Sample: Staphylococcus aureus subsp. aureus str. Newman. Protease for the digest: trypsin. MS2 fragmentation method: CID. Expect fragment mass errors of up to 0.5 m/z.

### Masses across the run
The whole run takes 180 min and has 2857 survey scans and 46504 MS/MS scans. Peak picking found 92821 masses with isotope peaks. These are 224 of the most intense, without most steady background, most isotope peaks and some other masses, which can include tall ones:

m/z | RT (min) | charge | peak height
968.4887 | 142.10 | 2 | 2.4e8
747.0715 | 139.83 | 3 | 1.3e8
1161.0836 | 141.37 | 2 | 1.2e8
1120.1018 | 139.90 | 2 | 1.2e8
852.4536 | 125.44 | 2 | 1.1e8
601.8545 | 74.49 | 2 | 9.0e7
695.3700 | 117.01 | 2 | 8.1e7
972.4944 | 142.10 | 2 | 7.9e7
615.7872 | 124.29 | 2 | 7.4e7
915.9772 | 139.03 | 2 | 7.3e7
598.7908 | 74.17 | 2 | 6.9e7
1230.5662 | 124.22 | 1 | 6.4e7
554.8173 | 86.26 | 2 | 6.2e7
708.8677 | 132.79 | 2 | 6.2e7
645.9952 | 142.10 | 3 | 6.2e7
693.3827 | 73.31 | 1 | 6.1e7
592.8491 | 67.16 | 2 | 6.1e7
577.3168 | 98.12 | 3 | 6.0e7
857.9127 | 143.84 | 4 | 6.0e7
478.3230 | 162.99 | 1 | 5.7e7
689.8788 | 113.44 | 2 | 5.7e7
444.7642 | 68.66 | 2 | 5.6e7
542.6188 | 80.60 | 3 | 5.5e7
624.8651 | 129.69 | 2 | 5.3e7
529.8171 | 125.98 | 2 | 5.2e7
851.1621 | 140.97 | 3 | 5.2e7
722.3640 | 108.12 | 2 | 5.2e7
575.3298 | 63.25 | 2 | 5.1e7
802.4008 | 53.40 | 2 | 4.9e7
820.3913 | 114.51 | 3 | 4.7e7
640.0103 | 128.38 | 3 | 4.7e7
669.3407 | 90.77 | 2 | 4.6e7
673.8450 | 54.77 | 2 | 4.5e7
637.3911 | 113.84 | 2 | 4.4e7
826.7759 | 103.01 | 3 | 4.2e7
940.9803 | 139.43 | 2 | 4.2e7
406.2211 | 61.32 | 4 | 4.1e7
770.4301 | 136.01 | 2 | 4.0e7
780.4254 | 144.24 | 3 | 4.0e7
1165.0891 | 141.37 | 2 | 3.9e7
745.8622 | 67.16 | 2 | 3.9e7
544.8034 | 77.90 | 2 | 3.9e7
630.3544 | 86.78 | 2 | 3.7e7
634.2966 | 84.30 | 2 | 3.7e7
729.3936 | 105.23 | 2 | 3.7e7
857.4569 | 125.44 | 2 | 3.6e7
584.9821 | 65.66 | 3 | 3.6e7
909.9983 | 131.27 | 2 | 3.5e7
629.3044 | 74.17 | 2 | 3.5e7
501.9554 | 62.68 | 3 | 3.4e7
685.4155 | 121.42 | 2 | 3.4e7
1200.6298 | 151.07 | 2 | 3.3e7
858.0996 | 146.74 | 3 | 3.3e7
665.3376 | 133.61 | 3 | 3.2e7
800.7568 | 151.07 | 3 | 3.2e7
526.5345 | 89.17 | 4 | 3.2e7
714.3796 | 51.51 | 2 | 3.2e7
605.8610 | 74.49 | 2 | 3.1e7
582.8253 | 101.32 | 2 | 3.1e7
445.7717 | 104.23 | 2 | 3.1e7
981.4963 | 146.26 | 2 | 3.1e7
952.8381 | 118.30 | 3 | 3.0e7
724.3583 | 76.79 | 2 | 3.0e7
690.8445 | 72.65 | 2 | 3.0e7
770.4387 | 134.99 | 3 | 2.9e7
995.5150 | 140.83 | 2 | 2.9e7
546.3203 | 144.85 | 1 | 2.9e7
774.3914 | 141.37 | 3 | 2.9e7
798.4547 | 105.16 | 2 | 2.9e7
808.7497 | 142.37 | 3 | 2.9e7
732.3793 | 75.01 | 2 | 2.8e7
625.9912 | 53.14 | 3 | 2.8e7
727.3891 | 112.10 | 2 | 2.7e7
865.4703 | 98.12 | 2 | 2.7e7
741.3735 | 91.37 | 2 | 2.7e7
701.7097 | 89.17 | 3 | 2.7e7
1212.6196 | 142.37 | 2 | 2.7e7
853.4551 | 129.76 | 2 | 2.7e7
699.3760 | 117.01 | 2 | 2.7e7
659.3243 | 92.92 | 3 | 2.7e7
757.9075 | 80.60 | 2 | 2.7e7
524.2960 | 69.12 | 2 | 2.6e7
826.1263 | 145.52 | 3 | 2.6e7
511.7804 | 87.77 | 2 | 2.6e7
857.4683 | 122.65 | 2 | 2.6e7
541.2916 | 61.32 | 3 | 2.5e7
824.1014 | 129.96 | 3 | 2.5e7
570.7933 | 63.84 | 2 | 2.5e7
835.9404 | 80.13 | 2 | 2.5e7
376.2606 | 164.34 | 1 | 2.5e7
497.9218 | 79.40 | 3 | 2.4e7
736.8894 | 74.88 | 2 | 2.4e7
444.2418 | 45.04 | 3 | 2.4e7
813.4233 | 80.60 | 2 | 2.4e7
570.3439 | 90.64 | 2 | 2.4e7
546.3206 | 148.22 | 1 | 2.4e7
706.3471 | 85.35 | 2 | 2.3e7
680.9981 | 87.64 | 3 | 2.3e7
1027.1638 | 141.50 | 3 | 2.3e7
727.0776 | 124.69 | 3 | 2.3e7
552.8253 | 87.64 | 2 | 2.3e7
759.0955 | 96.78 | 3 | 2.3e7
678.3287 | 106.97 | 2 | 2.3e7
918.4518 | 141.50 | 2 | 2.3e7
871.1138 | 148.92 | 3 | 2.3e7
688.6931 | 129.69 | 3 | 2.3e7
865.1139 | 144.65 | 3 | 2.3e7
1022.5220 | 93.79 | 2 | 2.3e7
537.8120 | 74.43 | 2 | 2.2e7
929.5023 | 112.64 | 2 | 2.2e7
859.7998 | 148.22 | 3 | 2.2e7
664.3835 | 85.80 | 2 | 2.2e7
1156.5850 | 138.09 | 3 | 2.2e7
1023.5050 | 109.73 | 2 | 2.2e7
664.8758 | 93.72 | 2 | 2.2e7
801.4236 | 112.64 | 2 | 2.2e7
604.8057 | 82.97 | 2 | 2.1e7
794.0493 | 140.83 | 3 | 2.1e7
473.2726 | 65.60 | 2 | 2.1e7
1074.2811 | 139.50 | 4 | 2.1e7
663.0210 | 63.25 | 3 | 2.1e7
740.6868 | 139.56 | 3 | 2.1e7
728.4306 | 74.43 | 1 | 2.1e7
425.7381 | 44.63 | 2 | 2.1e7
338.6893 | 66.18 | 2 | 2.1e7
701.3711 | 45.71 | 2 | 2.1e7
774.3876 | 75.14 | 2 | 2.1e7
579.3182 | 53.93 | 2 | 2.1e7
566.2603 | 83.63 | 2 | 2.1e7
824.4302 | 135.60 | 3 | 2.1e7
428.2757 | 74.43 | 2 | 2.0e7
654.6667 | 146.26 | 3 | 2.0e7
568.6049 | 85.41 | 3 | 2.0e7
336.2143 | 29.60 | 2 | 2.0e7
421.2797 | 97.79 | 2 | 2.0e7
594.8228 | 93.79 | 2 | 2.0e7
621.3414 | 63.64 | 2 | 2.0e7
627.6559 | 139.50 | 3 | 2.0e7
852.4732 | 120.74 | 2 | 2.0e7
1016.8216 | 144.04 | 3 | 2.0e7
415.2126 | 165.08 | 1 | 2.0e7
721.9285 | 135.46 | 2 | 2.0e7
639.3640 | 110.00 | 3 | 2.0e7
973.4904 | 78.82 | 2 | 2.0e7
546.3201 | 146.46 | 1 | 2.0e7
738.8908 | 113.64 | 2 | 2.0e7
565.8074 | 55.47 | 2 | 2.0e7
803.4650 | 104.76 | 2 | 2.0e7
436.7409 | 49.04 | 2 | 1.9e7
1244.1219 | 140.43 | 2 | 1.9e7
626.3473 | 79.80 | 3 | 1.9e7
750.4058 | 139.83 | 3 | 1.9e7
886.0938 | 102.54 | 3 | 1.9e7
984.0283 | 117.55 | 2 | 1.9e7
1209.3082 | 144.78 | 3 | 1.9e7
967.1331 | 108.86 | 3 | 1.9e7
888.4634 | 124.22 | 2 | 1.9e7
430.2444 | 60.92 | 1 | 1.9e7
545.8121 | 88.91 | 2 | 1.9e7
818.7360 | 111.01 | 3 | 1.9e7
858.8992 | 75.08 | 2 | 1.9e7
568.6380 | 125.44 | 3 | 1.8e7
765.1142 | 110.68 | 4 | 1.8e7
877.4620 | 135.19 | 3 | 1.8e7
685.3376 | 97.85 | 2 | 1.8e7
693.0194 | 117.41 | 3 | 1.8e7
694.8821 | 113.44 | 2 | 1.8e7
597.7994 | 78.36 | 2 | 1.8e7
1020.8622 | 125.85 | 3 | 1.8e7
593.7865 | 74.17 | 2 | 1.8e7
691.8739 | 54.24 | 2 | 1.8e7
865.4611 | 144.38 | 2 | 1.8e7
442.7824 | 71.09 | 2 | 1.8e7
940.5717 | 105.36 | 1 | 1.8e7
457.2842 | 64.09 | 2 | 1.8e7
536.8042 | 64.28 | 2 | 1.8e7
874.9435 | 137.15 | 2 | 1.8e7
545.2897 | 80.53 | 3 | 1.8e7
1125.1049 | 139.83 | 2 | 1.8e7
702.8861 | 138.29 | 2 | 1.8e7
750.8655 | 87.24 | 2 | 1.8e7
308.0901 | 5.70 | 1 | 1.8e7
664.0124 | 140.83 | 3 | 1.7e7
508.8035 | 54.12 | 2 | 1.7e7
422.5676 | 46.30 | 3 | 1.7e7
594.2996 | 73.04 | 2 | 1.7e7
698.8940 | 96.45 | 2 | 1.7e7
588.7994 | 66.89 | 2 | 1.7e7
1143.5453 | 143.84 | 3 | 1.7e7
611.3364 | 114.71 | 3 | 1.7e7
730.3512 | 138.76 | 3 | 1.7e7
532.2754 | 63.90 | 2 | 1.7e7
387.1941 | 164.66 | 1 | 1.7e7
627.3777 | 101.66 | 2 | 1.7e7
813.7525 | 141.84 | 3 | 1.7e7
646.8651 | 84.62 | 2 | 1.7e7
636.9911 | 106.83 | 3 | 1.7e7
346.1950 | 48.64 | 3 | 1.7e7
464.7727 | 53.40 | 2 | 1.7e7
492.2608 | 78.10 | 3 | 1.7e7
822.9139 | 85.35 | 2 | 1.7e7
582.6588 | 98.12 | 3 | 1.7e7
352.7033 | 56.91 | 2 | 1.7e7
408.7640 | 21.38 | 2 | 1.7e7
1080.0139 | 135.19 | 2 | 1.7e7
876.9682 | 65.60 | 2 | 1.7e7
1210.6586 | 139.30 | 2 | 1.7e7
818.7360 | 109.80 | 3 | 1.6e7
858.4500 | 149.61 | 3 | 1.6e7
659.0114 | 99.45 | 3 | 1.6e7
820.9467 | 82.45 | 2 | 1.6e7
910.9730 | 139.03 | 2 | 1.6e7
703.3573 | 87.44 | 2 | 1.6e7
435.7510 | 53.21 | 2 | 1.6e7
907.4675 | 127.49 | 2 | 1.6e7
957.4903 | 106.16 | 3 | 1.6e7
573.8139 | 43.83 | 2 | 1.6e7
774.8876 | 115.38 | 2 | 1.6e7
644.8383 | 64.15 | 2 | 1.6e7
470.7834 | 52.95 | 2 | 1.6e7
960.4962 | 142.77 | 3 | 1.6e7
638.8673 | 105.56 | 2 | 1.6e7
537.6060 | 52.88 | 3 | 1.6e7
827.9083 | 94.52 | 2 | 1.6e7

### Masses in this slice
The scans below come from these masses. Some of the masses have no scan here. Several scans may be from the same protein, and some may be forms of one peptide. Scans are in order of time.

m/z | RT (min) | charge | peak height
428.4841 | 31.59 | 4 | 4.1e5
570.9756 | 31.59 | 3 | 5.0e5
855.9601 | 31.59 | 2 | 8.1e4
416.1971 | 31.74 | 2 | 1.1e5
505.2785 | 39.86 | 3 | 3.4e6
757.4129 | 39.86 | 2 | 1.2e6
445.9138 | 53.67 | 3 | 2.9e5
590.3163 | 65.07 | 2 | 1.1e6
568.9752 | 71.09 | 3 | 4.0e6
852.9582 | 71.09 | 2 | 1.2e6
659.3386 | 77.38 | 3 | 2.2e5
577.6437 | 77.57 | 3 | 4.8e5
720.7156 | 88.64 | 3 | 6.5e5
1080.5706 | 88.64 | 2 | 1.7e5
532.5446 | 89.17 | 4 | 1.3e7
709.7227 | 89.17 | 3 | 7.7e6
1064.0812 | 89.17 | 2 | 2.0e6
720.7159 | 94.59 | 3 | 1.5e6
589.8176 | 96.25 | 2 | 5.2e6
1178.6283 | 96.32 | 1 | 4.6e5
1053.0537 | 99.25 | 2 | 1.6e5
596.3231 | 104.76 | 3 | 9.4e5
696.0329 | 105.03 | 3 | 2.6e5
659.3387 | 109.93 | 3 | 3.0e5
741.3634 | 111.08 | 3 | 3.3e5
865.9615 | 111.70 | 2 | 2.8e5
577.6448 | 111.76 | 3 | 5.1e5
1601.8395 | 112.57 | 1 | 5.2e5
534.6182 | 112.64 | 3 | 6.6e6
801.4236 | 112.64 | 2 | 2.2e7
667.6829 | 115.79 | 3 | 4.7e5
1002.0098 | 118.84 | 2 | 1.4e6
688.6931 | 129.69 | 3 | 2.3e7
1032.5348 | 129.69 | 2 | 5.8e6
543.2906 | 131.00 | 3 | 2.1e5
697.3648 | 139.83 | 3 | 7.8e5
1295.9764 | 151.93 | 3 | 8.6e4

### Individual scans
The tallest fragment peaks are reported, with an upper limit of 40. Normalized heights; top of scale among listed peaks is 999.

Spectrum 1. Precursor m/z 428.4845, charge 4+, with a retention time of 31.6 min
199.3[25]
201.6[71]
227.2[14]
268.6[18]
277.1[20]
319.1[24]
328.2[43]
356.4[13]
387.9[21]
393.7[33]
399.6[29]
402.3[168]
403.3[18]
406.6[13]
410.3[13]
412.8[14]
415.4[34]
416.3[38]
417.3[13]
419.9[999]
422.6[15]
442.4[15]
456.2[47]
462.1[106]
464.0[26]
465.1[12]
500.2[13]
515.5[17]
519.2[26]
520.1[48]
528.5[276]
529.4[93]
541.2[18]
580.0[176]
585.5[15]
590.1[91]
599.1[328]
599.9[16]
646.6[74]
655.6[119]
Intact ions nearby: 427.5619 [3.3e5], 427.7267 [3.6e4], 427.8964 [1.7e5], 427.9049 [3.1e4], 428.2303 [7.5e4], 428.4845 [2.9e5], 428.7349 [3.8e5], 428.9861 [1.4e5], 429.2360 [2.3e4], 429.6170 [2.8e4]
What each peak is: 419.9 = b8++ | 599.1 = b11++ | 580.0 = y11++ | 402.3 = y4 | 655.6 = b12++ | 462.1 = y13+++ | 201.6 = y4++ | 328.2 = b3 | 403.3 = y4 isotope
Peptide call: GRNPQTGKEIDIPASK
Assignment confidence: 0.99
Protein: DNA-binding protein HU (hup, Q99U17)

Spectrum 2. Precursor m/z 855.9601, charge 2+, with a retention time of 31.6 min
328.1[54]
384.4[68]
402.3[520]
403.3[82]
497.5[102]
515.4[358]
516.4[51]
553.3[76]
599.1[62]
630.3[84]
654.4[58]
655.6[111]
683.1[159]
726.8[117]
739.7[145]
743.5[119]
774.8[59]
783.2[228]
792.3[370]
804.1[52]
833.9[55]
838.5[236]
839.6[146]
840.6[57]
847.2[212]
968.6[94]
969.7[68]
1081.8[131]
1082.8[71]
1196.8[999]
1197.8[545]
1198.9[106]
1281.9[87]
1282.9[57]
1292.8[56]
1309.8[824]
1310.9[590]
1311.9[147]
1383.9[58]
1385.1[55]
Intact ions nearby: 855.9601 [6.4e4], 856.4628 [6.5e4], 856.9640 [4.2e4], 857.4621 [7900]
The same neutral mass as scan 1, at another charge and at about the same time. Recurring here: that scan's b3, b11++, b12++ and y4.
What each peak is: 1196.8 = b11 | 1309.8 = b12 | 1310.9 = b12 isotope | 1197.8 = b11 isotope | 402.3 = y4 | 515.4 = y5 | 783.2 = b15++ | 847.2 = precursor-H2O++ | 739.7 = b14++ | 1081.8 = b10 | 743.5 = y7 | 655.6 = b12++ | 497.5 = y5-H2O | 968.6 = b9 | 630.3 = y6 | 403.3 = y4 isotope | 553.3 = b5 | 1082.8 = b10 isotope | 384.4 = y4-H2O | 969.7 = b9 isotope | 599.1 = b11++ | 654.4 = b6 | 1383.9 = y13 | 1292.8 = b12-NH3 | 1385.1 = y13 isotope | 328.1 = b3 | 516.4 = y5 isotope
Peptide call: GRNPQTGKEIDIPASK
Assignment confidence: 0.99
Protein: DNA-binding protein HU (hup, Q99U17)

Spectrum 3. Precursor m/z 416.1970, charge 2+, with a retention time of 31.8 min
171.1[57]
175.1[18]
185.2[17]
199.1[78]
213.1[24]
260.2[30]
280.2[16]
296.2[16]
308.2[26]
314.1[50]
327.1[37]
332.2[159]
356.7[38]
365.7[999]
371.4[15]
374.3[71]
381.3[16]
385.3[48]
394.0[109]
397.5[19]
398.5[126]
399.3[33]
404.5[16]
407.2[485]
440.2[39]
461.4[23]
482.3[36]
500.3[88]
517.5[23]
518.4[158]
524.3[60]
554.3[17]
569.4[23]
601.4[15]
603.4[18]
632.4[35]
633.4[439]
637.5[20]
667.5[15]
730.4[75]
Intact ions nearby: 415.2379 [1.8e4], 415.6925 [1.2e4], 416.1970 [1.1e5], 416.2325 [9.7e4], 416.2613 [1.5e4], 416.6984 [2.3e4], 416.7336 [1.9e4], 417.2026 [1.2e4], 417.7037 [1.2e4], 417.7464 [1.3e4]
What each peak is: 365.7 = y6++ | 407.2 = precursor-H2O++ | 633.4 = y5 | 332.2 = y2 | 518.4 = y4 | 500.3 = b5 | 199.1 = b2 | 730.4 = y6 | 171.1 = a2 | 314.1 = b3 | 482.3 = b5-H2O | 461.4 = y3
Peptide call: TPDGEFR[Label:13C(6)15N(4)]
Assignment confidence: 0.99
Protein: Putative septation protein SpoVG (spoVG, A6QEF1)

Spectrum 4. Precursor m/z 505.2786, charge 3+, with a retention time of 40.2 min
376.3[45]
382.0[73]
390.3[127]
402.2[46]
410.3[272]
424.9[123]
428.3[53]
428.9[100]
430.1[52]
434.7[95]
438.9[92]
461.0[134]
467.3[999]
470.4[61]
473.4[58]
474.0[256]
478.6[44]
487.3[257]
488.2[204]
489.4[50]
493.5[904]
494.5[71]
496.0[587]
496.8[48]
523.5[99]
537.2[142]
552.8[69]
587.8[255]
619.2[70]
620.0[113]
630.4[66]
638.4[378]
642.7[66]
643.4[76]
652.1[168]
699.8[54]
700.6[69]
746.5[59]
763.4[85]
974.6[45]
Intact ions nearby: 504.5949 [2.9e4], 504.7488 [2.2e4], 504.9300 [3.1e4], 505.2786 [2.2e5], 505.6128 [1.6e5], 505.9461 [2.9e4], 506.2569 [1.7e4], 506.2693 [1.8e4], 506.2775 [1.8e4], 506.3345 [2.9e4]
What each peak is: 467.3 = y13+++ | 496.0 = b9++ | 638.4 = y6 | 410.3 = y4 | 487.3 = b9-H2O++ | 587.8 = y11++ | 652.1 = y12++ | 537.2 = y10++ | 523.5 = y5 | 438.9 = b8++ | 763.4 = b7 | 700.6 = y13++ | 552.8 = b10++ | 376.3 = y7++
Peptide call: NPQTGK[Label:13C(6)15N(2)]EIDIPASK[Label:13C(6)15N(2)]
Assignment confidence: 0.99
Protein: DNA-binding protein HU (hup, Q99U17)

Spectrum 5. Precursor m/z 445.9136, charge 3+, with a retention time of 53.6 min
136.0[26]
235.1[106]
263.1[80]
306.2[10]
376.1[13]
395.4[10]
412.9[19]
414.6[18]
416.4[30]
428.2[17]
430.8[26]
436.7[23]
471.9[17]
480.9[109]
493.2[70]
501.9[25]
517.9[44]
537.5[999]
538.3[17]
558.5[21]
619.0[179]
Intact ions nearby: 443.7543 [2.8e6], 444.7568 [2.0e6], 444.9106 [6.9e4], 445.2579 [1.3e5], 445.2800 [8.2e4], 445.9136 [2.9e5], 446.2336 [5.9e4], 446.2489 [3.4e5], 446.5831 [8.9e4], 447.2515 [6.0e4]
What each peak is: 537.5 = y9++ | 619.0 = y10++ | 480.9 = y8++ | 235.1 = a2 | 263.1 = b2 | 416.4 = y7++ | 136.0 = immonium Y
Peptide call: VYLENSDLVKR
Assignment confidence: 0.90
Protein: Urease accessory protein UreE (ureE, A6QJD1)

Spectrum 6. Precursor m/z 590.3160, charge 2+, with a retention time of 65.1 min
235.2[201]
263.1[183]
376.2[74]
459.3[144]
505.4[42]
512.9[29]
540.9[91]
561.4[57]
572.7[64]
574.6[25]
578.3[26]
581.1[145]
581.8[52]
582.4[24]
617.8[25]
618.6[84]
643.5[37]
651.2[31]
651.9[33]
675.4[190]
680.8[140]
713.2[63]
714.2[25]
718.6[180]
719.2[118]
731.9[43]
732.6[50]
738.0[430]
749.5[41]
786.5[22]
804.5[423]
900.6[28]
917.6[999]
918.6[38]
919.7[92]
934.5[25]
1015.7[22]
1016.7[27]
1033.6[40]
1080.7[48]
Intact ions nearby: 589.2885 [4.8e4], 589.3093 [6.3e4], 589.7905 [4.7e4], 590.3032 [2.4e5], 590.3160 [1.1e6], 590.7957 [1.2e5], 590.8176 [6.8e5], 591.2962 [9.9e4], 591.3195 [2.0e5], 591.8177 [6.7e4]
Relative to scan 5, this peptide measures about 156.10 Da lighter. Recurring here: scan 5's b2. Moved by the same mass, divided by the ion's charge: that scan's y9++ to 459.3 (y8++ here), y10++ to 540.9 (y9++ here).
What each peak is: 917.6 = y8 | 804.5 = y7 | 235.2 = a2 | 675.4 = y6 | 263.1 = b2 | 581.1 = precursor-H2O++ | 459.3 = y8++ | 540.9 = y9++ | 376.2 = b3 | 561.4 = y5 | 1080.7 = y9 | 505.4 = b4 | 1033.6 = b9 | 918.6 = y8 isotope | 900.6 = y8-NH3 | 1016.7 = b9-NH3 | 934.5 = b8 | 786.5 = y7-H2O | 1015.7 = b9-H2O
Peptide call: VYLENSDLVK
Assignment confidence: 0.99
Protein: Urease accessory protein UreE (ureE, A6QJD1)

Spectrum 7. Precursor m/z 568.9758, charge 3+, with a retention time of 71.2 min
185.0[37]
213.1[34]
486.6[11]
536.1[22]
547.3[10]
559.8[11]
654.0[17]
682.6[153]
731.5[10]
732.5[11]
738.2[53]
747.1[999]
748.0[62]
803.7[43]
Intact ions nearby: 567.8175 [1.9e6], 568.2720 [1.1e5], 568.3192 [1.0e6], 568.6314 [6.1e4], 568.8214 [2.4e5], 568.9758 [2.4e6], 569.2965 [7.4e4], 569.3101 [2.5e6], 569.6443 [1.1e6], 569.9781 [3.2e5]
What each peak is: 747.1 = y14++ | 682.6 = y13++ | 803.7 = y15++ | 185.0 = a2 | 213.1 = b2
Peptide call: VIEGNSGLFVAMPSKR
Assignment confidence: 0.90
Protein: Putative septation protein SpoVG (spoVG, A6QEF1)

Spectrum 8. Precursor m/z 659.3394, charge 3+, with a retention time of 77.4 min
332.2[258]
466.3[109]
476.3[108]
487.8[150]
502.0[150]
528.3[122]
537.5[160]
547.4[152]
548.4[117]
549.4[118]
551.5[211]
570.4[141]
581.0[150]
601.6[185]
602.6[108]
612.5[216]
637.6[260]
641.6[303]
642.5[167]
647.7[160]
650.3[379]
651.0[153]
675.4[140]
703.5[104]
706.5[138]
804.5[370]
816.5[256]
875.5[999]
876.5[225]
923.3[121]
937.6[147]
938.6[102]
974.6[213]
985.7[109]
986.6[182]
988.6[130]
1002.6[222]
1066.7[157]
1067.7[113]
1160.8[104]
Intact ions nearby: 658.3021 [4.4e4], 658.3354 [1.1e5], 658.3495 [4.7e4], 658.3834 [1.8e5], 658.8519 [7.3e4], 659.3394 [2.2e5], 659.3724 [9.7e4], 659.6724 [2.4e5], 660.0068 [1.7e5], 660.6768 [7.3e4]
What each peak is: 875.5 = y8 | 804.5 = y7 | 637.6 = y12++ | 816.5 = b7 | 876.5 = y8 isotope | 1002.6 = b9 | 974.6 = y9 | 551.5 = b10++ | 547.4 = y5 | 502.0 = b9++ | 581.0 = y11++ | 487.8 = y9++ | 675.4 = y6 | 706.5 = b13-H2O++ | 923.3 = y17++ | 466.3 = b8++ | 476.3 = y4 | 703.5 = b6 | 1160.8 = y11
Peptide call: MNKTDLIN[Deamidated]AVAEQADLTK
Assignment confidence: 0.95
Protein: DNA-binding protein HU (hup, Q99U17)

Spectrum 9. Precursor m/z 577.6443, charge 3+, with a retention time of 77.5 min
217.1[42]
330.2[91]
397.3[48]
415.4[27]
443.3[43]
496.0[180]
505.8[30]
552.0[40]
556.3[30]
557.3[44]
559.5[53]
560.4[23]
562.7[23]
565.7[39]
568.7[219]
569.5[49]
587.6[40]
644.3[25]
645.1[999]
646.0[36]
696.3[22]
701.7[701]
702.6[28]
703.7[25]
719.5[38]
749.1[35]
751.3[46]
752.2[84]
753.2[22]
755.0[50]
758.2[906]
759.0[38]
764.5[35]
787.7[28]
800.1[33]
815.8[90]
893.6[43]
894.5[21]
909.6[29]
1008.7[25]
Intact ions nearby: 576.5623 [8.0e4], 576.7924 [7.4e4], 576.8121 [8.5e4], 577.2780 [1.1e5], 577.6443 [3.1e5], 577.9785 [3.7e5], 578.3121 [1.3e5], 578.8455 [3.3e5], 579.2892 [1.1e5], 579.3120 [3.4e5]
What each peak is: 645.1 = y12++ | 758.2 = y14++ | 701.7 = y13++ | 330.2 = b3 | 815.8 = y15++ | 557.3 = b5 | 443.3 = b4 | 217.1 = b2
Peptide call: TDLINAVAEQ[Deamidated]ADLTKK
Assignment confidence: 0.55
Could also be: TDLIN[Deamidated]AVAEQADLTKK 0.25
Protein: DNA-binding protein HU (hup, Q99U17), if the peptide is right

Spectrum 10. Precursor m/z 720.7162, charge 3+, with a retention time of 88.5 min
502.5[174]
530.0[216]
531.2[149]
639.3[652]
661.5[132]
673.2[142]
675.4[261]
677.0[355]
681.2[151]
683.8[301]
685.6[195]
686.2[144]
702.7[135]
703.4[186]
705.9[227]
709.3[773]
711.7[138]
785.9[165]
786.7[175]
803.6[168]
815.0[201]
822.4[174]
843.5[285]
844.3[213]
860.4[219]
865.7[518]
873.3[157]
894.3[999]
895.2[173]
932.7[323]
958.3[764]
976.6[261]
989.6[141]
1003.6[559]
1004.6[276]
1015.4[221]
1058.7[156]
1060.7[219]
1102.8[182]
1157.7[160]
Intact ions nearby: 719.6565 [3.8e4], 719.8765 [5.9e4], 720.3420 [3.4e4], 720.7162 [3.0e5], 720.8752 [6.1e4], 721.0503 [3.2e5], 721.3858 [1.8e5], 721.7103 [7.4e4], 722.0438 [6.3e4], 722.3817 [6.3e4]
What each peak is: nothing assigned
Peptide call: unidentified

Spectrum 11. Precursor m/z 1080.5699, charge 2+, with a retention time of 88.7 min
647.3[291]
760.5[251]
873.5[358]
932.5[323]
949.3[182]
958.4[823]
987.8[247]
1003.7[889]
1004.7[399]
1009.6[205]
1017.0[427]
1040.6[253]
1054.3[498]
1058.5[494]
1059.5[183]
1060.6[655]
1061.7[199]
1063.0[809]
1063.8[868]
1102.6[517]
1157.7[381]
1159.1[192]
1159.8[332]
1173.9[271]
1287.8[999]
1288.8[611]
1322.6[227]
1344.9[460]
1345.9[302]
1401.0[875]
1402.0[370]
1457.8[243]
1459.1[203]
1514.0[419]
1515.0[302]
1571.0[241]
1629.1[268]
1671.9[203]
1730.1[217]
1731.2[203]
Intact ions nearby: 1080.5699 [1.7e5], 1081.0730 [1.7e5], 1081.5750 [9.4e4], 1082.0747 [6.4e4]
What each peak is: nothing assigned
Peptide call: unassigned

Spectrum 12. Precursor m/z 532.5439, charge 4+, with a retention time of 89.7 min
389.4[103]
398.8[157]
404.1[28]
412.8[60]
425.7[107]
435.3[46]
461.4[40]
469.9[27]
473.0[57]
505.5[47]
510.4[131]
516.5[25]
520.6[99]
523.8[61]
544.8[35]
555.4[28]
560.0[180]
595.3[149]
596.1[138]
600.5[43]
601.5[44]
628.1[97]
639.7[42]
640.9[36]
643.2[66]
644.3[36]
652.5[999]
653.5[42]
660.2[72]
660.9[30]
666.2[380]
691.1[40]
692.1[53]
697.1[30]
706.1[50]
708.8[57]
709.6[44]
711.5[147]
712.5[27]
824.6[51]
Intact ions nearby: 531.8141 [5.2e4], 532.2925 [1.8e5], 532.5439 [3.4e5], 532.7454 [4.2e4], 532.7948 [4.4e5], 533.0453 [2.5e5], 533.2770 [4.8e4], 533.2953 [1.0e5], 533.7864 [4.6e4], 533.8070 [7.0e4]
What each peak is: 652.5 = y12++ | 666.2 = y18+++ | 560.0 = y10++ | 595.3 = y11++ | 711.5 = b6 | 510.4 = y9++ | 824.6 = b7 | 712.5 = b6 isotope
Peptide call: MNK[Label:13C(6)15N(2)]TDLINAVAEQADLTK[Label:13C(6)15N(2)]K[Label:13C(6)15N(2)]
Assignment confidence: 0.99
Protein: DNA-binding protein HU (hup, Q99U17)

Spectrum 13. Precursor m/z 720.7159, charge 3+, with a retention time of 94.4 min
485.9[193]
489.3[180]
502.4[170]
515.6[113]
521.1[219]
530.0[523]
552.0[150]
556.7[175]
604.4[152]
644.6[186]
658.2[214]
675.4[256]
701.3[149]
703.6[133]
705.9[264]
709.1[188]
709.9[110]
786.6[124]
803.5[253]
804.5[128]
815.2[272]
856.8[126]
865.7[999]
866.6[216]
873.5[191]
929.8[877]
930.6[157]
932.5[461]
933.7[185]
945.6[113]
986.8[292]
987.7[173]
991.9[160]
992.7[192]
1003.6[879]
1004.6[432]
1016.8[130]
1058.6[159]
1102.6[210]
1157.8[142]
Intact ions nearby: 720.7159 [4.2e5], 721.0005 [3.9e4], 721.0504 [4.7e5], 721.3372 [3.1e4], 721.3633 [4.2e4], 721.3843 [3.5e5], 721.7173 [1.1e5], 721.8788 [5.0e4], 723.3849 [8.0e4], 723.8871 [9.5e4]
What each peak is: 865.7 = y16++ | 1003.6 = y9 | 929.8 = y17++ | 530.0 = b9++ | 932.5 = y8 | 1004.6 = y9 isotope | 986.8 = y18++ | 815.2 = y15++ | 675.4 = y6 | 803.5 = y7 | 1102.6 = y10 | 873.5 = b7 | 644.6 = y12++ | 933.7 = y8 isotope | 489.3 = y4 | 502.4 = y9++ | 1058.6 = b9 | 604.4 = y5 | 552.0 = y10++ | 1157.8 = b10 | 804.5 = y7 isotope
Peptide call: [Carbamidomethyl]-MNKTDLINAVAEQADLTKK
Assignment confidence: 0.70
Protein: DNA-binding protein HU (hup, Q99U17), if the peptide is right

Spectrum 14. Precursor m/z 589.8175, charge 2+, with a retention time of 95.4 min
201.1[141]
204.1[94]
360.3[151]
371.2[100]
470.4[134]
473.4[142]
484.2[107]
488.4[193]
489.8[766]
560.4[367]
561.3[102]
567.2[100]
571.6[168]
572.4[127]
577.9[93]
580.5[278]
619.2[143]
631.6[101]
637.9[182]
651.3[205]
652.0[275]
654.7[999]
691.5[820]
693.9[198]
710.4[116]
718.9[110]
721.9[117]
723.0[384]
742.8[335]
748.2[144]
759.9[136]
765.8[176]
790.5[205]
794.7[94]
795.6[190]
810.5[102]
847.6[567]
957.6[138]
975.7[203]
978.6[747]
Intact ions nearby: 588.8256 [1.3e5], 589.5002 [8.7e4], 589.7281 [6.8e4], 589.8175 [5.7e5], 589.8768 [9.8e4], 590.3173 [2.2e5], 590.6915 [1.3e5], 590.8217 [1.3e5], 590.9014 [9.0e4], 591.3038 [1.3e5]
What each peak is: 691.5 = y7 | 489.8 = y10++ | 978.6 = y10 | 847.6 = y9 | 560.4 = y6 | 790.5 = y8 | 975.7 = b10 | 488.4 = b5 | 360.3 = y4 | 619.2 = b6 | 473.4 = y5 | 201.1 = b2 | 957.6 = b10-H2O | 470.4 = b5-H2O | 561.3 = y6 isotope | 371.2 = b4-H2O | 204.1 = y2
Peptide call: SIMGVMSLGVGK
Assignment confidence: 0.99
Protein: Phosphocarrier protein HPr (ptsH, P0A0E3)

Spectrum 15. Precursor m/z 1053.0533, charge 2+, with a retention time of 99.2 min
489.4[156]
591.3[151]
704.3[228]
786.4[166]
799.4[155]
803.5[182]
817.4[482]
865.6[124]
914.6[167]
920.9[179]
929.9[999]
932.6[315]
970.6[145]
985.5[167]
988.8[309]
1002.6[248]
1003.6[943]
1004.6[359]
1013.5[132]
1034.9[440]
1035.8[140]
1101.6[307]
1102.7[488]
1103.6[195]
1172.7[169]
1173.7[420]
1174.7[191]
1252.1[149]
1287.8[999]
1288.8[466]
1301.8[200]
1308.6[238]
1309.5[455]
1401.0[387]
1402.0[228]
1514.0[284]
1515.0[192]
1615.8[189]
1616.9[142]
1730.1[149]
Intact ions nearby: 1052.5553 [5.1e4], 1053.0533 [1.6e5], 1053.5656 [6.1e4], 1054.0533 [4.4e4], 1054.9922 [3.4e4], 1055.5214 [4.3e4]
What each peak is: 1287.8 = y12 | 1003.6 = y9 | 1102.7 = y10 | 1288.8 = y12 isotope | 1173.7 = y11 | 1004.6 = y9 isotope | 932.6 = y8 | 1103.6 = y10 isotope | 1174.7 = y11 isotope | 803.5 = y7 | 914.6 = b8-H2O or y8-H2O | 489.4 = y4 | 970.6 = y18-H2O++ | 1616.9 = b15 | 865.6 = b16++
Peptide call: M[Oxidation]NKTDLVNAVAEQADLTKK
Assignment confidence: 0.90
Protein: a variant or close relative of DNA-binding protein HU (hup, Q99U17)

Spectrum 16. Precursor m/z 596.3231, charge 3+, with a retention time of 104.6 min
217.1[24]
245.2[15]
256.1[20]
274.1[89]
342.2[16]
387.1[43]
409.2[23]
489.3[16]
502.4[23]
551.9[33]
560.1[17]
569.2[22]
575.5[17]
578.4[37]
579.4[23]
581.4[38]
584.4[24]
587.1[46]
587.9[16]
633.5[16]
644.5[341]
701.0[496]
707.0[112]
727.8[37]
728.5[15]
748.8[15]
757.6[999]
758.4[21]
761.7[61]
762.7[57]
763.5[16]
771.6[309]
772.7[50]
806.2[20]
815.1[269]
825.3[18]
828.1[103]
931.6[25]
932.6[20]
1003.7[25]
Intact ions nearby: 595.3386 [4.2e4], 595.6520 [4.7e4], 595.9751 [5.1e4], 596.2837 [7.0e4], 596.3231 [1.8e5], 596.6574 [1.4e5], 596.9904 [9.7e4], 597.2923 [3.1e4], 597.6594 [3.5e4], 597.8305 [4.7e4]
What each peak is: 757.6 = y14++ | 701.0 = y13++ | 644.5 = y12++ | 815.1 = y15++ | 274.1 = b2 | 387.1 = b3 | 578.4 = y11-H2O++ | 551.9 = y10++ | 1003.7 = y9 | 502.4 = y9++
Peptide call: [Carbamidomethyl]-TDLINAVAEQADLTKK
Assignment confidence: 0.80
Protein: DNA-binding protein HU (hup, Q99U17), if the peptide is right

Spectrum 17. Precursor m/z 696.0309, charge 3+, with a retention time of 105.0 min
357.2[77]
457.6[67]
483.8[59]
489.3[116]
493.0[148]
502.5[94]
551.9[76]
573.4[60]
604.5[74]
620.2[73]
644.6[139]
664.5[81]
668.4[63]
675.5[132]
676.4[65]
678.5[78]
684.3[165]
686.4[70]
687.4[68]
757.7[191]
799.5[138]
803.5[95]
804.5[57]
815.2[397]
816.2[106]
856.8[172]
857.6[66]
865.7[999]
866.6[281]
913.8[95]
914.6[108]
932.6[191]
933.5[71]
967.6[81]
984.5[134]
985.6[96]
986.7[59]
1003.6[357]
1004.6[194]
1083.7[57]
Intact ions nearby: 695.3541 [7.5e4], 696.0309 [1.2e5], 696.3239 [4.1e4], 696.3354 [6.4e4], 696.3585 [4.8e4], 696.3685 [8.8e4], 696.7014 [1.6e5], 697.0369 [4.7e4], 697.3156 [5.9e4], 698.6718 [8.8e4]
What each peak is: 865.7 = y16++ | 815.2 = y15++ | 1003.6 = y9 | 1004.6 = y9 isotope | 757.7 = y14++ | 932.6 = y8 | 493.0 = b9++ | 644.6 = y12++ | 799.5 = b7 or b15++ | 984.5 = b9 | 675.5 = y6 | 489.3 = y4 | 914.6 = y8-H2O | 985.6 = b9 isotope | 803.5 = y7 | 502.5 = y9++ | 967.6 = b9-NH3 | 357.2 = b3 | 551.9 = y10++ | 604.5 = y5 | 620.2 = y17+++ | 933.5 = y8 isotope | 686.4 = b6 | 676.4 = y6 isotope | 668.4 = b6-H2O | 573.4 = b5 | 483.8 = b9-H2O++ | 804.5 = y7 isotope | 1083.7 = b10
Peptide call: MN[Ammonia-loss]KTDLINAVAEQADLTKK
Assignment confidence: 0.70
Protein: DNA-binding protein HU (hup, Q99U17), if the peptide is right

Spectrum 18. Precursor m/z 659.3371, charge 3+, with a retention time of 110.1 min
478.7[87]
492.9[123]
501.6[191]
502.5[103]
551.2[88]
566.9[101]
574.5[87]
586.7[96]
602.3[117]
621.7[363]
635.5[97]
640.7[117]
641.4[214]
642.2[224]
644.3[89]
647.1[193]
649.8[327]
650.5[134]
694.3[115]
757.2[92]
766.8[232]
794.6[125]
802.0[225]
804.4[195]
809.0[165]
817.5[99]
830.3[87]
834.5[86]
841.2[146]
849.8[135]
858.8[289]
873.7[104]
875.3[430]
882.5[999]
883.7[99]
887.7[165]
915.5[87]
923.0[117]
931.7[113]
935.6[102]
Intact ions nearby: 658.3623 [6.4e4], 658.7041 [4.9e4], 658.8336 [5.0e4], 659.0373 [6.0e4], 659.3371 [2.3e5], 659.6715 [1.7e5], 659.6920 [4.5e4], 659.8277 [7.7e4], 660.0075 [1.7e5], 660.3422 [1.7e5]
What each peak is: 875.3 = y8 | 804.4 = y7 | 923.0 = y17++ | 817.5 = b7 | 551.2 = b10++ | 915.5 = b17++
Peptide call: MN[Deamidated]KTDLINAVAEQADLTK
Assignment confidence: 0.50
Could also be: MNKTDLIN[Deamidated]AVAEQADLTK 0.15
Protein: DNA-binding protein HU (hup, Q99U17), if the peptide is right

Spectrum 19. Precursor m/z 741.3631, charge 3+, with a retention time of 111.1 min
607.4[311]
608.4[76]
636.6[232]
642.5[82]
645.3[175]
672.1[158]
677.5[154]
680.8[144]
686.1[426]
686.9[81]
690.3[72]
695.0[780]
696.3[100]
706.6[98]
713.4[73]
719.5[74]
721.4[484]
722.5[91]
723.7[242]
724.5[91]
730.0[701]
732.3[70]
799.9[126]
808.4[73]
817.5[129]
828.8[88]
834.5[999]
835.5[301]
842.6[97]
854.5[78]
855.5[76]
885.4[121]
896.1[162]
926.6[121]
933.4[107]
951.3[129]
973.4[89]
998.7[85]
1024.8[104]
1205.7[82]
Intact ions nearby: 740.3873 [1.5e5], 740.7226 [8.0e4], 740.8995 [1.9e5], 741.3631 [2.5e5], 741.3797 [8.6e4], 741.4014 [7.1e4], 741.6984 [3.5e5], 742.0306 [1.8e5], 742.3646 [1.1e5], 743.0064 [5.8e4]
What each peak is: 834.5 = y7 | 695.0 = b12++ | 721.4 = y6 | 686.1 = b12-H2O++ | 607.4 = y5 | 835.5 = y7 isotope | 645.3 = b11++ | 951.3 = b17++ | 933.4 = y16++ or y8 | 1024.8 = b18++ | 696.3 = b6-NH3 | 842.6 = b7 | 722.5 = y6 isotope | 973.4 = b8 | 608.4 = y5 isotope | 808.4 = b14++ | 713.4 = b6
Peptide call: QVEKDLEMSDNVLNGDLFR
Assignment confidence: 0.99
Protein: Lipoteichoic acid synthase (ltaS, Q99VQ4)

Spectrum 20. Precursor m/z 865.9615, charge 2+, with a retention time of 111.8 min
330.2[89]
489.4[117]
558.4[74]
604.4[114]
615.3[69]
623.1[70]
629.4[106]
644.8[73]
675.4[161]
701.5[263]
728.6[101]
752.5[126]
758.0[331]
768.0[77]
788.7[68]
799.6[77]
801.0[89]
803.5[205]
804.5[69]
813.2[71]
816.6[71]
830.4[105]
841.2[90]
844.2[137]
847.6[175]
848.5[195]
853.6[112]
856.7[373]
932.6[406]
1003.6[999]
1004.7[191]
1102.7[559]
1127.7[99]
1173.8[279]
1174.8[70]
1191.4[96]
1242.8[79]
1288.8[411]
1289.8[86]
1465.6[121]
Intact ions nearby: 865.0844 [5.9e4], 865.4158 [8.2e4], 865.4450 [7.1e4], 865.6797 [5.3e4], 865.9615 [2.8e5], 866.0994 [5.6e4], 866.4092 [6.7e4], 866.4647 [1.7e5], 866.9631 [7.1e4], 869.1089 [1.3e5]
What each peak is: 1003.6 = y9 | 1102.7 = y10 | 1288.8 = y12 | 932.6 = y8 | 856.7 = precursor-H2O++ | 758.0 = y14++ | 1173.8 = y11 | 701.5 = y13++ | 803.5 = y7 | 1004.7 = y9 isotope | 675.4 = y6 | 489.4 = y4 | 604.4 = y5 | 629.4 = b6 | 728.6 = b7 | 1127.7 = b11 | 330.2 = b3 | 1289.8 = y12 isotope | 1242.8 = b12 | 799.6 = b8 | 558.4 = b5 | 644.8 = y12++ | 1174.8 = y11 isotope | 804.5 = y7 isotope
Peptide call: TDLIN[Deamidated]AVAEQADLTKK
Assignment confidence: 0.99
Protein: DNA-binding protein HU (hup, Q99U17)

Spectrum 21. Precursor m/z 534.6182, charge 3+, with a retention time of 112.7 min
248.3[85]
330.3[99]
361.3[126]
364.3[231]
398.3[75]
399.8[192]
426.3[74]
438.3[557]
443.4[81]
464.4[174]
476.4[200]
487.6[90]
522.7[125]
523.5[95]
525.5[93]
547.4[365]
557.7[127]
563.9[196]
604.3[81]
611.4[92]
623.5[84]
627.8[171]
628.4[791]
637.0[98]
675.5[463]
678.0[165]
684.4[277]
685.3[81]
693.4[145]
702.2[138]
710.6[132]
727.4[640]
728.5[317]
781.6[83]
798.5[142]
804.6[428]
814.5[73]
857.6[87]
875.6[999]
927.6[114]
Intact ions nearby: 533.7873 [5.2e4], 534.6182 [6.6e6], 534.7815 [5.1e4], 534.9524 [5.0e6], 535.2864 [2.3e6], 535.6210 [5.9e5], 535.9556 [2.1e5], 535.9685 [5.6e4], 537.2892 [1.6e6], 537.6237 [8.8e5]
Compared with scan 20, the neutral mass is about 129.08 Da lighter. The peaks in common include that scan's b3. Shifted by that mass, divided by the ion's charge: scan 20's y13++ to 637.0 (y12++ here), y14++ to 693.4 (y13++ here).
What each peak is: 875.6 = y8 | 628.4 = b6 | 727.4 = b7 | 438.3 = y8++ | 675.5 = y6 | 804.6 = y7 | 547.4 = y5 | 364.3 = b7++ | 476.4 = y4 | 563.9 = b11++ | 399.8 = b8++ | 464.4 = b9++ | 678.0 = b13++ | 693.4 = y13++ | 798.5 = b8 | 361.3 = y3 | 927.6 = b9 | 330.3 = b3 | 637.0 = y12++ | 523.5 = y10++ | 611.4 = b6-NH3 | 248.3 = y2 | 443.4 = b4 | 426.3 = b4-NH3
Peptide call: TDLINAVAEQADLTK
Assignment confidence: 0.99
Protein: DNA-binding protein HU (hup, Q99U17)

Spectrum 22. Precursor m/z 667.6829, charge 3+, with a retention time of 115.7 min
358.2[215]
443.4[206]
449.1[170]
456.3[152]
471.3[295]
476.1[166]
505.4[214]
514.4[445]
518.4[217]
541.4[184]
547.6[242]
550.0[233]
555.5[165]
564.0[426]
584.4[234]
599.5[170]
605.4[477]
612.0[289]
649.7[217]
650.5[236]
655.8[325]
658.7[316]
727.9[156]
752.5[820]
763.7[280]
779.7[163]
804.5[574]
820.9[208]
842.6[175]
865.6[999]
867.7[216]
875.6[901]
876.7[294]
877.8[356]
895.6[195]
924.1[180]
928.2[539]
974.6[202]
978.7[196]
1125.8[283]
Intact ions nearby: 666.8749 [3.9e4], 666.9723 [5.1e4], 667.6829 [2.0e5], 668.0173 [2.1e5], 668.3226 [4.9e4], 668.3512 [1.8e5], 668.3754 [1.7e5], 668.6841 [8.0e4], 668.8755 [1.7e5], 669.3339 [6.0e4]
Against scan 8, the neutral mass is about 25.03 Da heavier. Recurring here: that scan's y5, y7, y8 and y9. Shifted by that mass, divided by the ion's charge: that scan's b9++ to 514.4, b10++ to 564.0.
What each peak is: 865.6 = y16++ | 875.6 = y8 | 804.5 = y7 | 928.2 = b17++ | 514.4 = b9++ | 564.0 = b10++ | 877.8 = b16++ | 876.7 = y8 isotope | 763.7 = b14++ | 547.6 = y5 | 505.4 = b9-H2O++ | 820.9 = b15++ | 974.6 = y9 | 842.6 = b7 | 599.5 = b11++ or b5-NH3 | 727.9 = b13++
Peptide call: [Delta:H(2)C(2)]-MNKTDLINAVAEQADLTK
Assignment confidence: 0.65
Protein: DNA-binding protein HU (hup, Q99U17), if the peptide is right

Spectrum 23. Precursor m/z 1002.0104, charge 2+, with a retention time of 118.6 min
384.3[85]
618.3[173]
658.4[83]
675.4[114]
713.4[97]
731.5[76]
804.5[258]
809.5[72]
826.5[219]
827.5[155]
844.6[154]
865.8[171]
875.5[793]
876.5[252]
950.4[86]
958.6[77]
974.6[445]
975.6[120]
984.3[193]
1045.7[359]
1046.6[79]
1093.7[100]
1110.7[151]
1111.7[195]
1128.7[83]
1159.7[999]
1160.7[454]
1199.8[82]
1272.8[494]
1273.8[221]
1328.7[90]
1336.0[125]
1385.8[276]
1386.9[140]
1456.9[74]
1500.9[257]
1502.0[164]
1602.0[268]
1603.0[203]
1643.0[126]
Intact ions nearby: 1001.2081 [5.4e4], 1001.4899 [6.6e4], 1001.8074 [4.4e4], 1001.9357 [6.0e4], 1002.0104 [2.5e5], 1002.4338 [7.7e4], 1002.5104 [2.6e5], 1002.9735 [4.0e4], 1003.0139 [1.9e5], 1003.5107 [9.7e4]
What each peak is: 1159.7 = y11 | 875.5 = y8 | 1160.7 = y11 isotope | 974.6 = y9 | 1045.7 = y10 | 804.5 = y7 | 876.5 = y8 isotope | 826.5 = b7-H2O | 1111.7 = b10-NH3 | 844.6 = b7 | 1110.7 = b10-H2O | 1643.0 = b15 | 975.6 = y9 isotope | 675.4 = y6 | 1328.7 = b12 | 1128.7 = b10 | 658.4 = y6-NH3 | 1199.8 = b11 | 1046.6 = y10 isotope | 958.6 = b8 | 1456.9 = b13
Peptide call: [Acetyl]-MNKTDLVNAVAEQADLTK
Assignment confidence: 0.65
Could also be: MNK[Acetyl]TDLVNAVAEQADLTK 0.20
Protein: a variant or close relative of DNA-binding protein HU (hup, Q99U17)

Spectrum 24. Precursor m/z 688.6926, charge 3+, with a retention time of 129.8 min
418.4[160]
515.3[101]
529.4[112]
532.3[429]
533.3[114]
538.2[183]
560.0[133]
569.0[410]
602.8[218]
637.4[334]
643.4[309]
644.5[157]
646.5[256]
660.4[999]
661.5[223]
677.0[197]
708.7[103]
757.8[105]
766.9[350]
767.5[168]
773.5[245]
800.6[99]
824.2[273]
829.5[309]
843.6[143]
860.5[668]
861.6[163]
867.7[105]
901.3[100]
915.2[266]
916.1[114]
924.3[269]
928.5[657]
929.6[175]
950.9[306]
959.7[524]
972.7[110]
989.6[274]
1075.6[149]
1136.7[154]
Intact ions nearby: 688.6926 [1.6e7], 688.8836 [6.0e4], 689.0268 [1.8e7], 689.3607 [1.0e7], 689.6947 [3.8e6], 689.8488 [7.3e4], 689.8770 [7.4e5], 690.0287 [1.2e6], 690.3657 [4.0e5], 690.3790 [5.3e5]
What each peak is: 660.4 = y6 | 860.5 = y8 | 928.5 = b10 | 959.7 = b19++ | 532.3 = y5 | 569.0 = y10++ | 766.9 = b15++ | 637.4 = b13-H2O++ | 643.4 = b7 | 829.5 = b9 | 989.6 = y9 | 824.2 = b16++ | 924.3 = b18++ | 915.2 = b18-H2O++ | 646.5 = b13++ | 773.5 = y7 | 661.5 = y6 isotope | 602.8 = b12++ | 538.2 = b11++ | 929.6 = b10 isotope | 861.6 = y8 isotope | 418.4 = y4 | 644.5 = b7 isotope | 1136.7 = y10 | 1075.6 = b11 | 560.0 = y10-H2O++ | 533.3 = y5 isotope | 529.4 = b11-H2O++ | 867.7 = b17++
Peptide call: KEAGSAVDAVFESIQNSLAK
Assignment confidence: 0.99
Protein: DNA-binding protein HU (hup, Q99U17)

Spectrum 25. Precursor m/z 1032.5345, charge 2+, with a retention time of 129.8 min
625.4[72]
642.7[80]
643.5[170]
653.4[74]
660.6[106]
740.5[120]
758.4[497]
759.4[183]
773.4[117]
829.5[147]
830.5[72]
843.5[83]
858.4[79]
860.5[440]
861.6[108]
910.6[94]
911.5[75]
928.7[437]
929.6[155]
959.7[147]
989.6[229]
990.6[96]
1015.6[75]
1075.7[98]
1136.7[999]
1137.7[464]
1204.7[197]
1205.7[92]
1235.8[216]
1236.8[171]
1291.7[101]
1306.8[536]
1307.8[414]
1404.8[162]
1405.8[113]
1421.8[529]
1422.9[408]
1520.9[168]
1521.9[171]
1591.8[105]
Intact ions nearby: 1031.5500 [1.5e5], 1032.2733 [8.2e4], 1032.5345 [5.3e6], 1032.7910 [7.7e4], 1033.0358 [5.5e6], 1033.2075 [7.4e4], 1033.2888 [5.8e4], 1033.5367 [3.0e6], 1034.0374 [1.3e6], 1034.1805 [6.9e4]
Same neutral mass as scan 24, in a different charge state and at about the same time. Shared peaks include that scan's b9, b10, b11, y6, y7, y8, y9 and y10.
What each peak is: 1136.7 = y10 | 1306.8 = y12 | 1421.8 = y13 | 758.4 = b8 | 1137.7 = y10 isotope | 860.5 = y8 | 928.7 = b10 | 1307.8 = y12 isotope | 1422.9 = y13 isotope | 989.6 = y9 | 1235.8 = y11 | 1204.7 = b12 | 759.4 = b8 isotope | 1521.9 = y14 isotope | 1236.8 = y11 isotope | 643.5 = b7 | 1520.9 = y14 | 1404.8 = b14 | 929.6 = b10 isotope | 829.5 = b9 | 959.7 = b19++ or y19-H2O++ | 740.5 = b8-H2O | 773.4 = y7 | 1405.8 = b14 isotope | 861.6 = y8 isotope | 660.6 = y6 | 1591.8 = y15 | 1291.7 = b13 | 1075.7 = b11 | 990.6 = y9 isotope | 910.6 = b10-H2O | 1205.7 = b12 isotope | 843.5 = y8-NH3 | 858.4 = b17-H2O++ | 625.4 = b7-H2O | 830.5 = b9 isotope
Peptide call: KEAGSAVDAVFESIQNSLAK
Assignment confidence: 0.99
Protein: DNA-binding protein HU (hup, Q99U17)

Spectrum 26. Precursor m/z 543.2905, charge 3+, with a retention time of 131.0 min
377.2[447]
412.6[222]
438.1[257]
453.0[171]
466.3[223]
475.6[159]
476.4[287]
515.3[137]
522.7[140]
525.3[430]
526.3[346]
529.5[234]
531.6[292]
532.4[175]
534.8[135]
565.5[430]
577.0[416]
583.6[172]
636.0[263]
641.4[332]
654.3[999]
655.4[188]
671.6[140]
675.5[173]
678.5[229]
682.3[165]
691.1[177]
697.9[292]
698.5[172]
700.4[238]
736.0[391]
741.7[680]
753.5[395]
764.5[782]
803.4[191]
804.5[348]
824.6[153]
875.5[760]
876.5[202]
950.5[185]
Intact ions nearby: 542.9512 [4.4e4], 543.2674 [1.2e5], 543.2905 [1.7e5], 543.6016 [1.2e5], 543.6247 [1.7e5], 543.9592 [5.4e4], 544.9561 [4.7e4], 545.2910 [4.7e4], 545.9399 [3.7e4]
What each peak is: 654.3 = b6 | 875.5 = y8 | 741.7 = b14++ | 377.2 = b7++ | 577.0 = b11++ | 753.5 = b7 | 804.5 = y7 | 476.4 = y4 | 876.5 = y8 isotope | 655.4 = b6 isotope | 691.1 = b13++ | 675.5 = y6 | 824.6 = b8
Peptide call: [Delta:H(2)C(2)]-TDLINAVAEQADLTK
Assignment confidence: 0.30
Protein: DNA-binding protein HU (hup, Q99U17), if the peptide is right

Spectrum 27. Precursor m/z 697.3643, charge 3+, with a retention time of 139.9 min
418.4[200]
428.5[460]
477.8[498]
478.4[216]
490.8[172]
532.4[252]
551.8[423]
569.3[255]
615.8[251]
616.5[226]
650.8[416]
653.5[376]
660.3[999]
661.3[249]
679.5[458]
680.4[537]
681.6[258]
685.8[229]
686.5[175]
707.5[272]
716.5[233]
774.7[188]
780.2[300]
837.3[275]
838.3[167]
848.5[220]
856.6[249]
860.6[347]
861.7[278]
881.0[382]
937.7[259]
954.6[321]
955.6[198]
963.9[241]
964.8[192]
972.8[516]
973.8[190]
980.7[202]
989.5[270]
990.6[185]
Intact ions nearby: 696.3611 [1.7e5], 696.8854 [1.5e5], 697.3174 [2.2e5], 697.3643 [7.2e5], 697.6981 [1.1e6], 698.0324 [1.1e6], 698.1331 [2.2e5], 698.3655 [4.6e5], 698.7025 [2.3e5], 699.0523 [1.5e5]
What each peak is: 660.3 = y6 | 972.8 = b19++ | 477.8 = b10++ | 428.5 = b9++ | 860.6 = y8 | 954.6 = b10 | 780.2 = b15++ | 837.3 = b16++ | 989.5 = y9 | 569.3 = y10++ | 532.4 = y5 | 615.8 = b12++ | 661.3 = y6 isotope | 418.4 = y4 | 955.6 = b10 isotope | 990.6 = y9 isotope
Peptide call: [Delta:H(2)C(2)]-KEAGSAVDAVFESIQNSLAK
Assignment confidence: 0.35
Protein: DNA-binding protein HU (hup, Q99U17), if the peptide is right

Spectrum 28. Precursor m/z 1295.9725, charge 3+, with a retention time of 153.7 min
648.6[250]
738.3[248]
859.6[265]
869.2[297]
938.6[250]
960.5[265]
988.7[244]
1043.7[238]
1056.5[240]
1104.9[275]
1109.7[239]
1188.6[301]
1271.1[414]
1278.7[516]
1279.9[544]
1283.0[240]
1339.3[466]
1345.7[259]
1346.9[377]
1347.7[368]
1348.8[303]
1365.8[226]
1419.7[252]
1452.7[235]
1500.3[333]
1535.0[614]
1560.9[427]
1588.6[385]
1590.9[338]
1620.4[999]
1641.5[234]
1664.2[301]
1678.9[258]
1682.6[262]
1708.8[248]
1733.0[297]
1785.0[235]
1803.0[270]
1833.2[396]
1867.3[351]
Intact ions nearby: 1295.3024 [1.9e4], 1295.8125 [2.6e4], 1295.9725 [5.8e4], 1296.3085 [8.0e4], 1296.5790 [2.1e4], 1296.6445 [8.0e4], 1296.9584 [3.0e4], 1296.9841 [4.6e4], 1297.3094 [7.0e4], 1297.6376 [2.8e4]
What each peak is: 1271.1 = y24++ or b25++ | 1346.9 = y13 | 1590.9 = y15 | 1104.9 = b22++ | 1803.0 = b18 | 960.5 = y9 | 648.6 = y6 | 738.3 = b15++ or y14++ | 1785.0 = b18-H2O
Peptide call: SIMGVMSLGVGKDAEITIYADGSDESDAIQAISDVLSK
Assignment confidence: 0.60
Protein: Phosphocarrier protein HPr (ptsH, P0A0E3), if the peptide is right

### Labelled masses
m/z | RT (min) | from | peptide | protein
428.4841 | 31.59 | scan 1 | GRNPQTGKEIDIPASK | hup
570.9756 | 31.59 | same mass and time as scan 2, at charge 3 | GRNPQTGKEIDIPASK | hup
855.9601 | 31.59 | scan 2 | GRNPQTGKEIDIPASK | hup
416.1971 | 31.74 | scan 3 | TPDGEFR[Label:13C(6)15N(4)] | spoVG
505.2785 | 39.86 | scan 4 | NPQTGK[Label:13C(6)15N(2)]EIDIPASK[Label:13C(6)15N(2)] | hup
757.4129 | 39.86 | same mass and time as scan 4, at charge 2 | NPQTGK[Label:13C(6)15N(2)]EIDIPASK[Label:13C(6)15N(2)] | hup
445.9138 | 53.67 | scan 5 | VYLENSDLVKR | ureE
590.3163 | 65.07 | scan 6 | VYLENSDLVK | ureE
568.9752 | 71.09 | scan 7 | VIEGNSGLFVAMPSKR | spoVG
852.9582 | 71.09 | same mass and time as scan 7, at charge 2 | VIEGNSGLFVAMPSKR | spoVG
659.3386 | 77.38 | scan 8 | MNKTDLIN[Deamidated]AVAEQADLTK | hup
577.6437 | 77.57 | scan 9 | TDLINAVAEQ[Deamidated]ADLTKK (uncertain) | hup, if the peptide is right
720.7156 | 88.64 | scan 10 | unassigned | -
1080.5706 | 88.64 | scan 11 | unassigned | -
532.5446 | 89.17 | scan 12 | MNK[Label:13C(6)15N(2)]TDLINAVAEQADLTK[Label:13C(6)15N(2)]K[Label:13C(6)15N(2)] | hup
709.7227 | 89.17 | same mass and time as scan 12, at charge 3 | MNK[Label:13C(6)15N(2)]TDLINAVAEQADLTK[Label:13C(6)15N(2)]K[Label:13C(6)15N(2)] | hup
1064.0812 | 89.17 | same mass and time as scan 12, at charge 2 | MNK[Label:13C(6)15N(2)]TDLINAVAEQADLTK[Label:13C(6)15N(2)]K[Label:13C(6)15N(2)] | hup
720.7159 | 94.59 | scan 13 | [Carbamidomethyl]-MNKTDLINAVAEQADLTKK (uncertain) | hup, if the peptide is right
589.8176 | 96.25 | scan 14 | SIMGVMSLGVGK | ptsH
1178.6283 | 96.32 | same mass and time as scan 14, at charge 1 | SIMGVMSLGVGK | ptsH
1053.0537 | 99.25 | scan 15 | M[Oxidation]NKTDLVNAVAEQADLTKK | a variant or close relative of hup
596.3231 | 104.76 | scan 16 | [Carbamidomethyl]-TDLINAVAEQADLTKK (uncertain) | hup, if the peptide is right
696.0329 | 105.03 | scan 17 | MN[Ammonia-loss]KTDLINAVAEQADLTKK (uncertain) | hup, if the peptide is right
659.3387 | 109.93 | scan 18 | MN[Deamidated]KTDLINAVAEQADLTK (only a guess) | hup, if the peptide is right
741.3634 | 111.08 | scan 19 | QVEKDLEMSDNVLNGDLFR | ltaS
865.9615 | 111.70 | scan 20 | TDLIN[Deamidated]AVAEQADLTKK | hup
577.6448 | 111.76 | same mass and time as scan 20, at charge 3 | TDLIN[Deamidated]AVAEQADLTKK | hup
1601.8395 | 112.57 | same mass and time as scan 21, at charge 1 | TDLINAVAEQADLTK | hup
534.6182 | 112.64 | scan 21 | TDLINAVAEQADLTK | hup
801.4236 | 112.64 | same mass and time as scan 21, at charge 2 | TDLINAVAEQADLTK | hup
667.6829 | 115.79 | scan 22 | [Delta:H(2)C(2)]-MNKTDLINAVAEQADLTK (uncertain) | hup, if the peptide is right
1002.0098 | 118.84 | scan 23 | [Acetyl]-MNKTDLVNAVAEQADLTK (site uncertain) | a variant or close relative of hup
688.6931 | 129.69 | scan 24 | KEAGSAVDAVFESIQNSLAK | hup
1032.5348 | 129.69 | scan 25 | KEAGSAVDAVFESIQNSLAK | hup
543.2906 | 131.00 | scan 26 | [Delta:H(2)C(2)]-TDLINAVAEQADLTK (only a guess) | hup, if the peptide is right
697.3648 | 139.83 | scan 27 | [Delta:H(2)C(2)]-KEAGSAVDAVFESIQNSLAK (only a guess) | hup, if the peptide is right
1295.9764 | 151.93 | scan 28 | SIMGVMSLGVGKDAEITIYADGSDESDAIQAISDVLSK (uncertain) | ptsH, if the peptide is right

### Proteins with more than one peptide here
- Scans 1, 2, 4, 8, 12, 15, 20, 21, 23, 24 and 25: 9 peptides of DNA-binding protein HU (hup, Q99U17) or of its close relatives. Scans 9, 13, 16, 17, 18, 22, 26 and 27 may belong here too.
- Scans 3 and 7: 2 peptides of Putative septation protein SpoVG (spoVG, A6QEF1). These scans cover residues 36-58 of its 100 residues.
- Scans 5 and 6: 2 peptides of Urease accessory protein UreE (ureE, A6QJD1). These scans cover residues 25-35 of its 150 residues.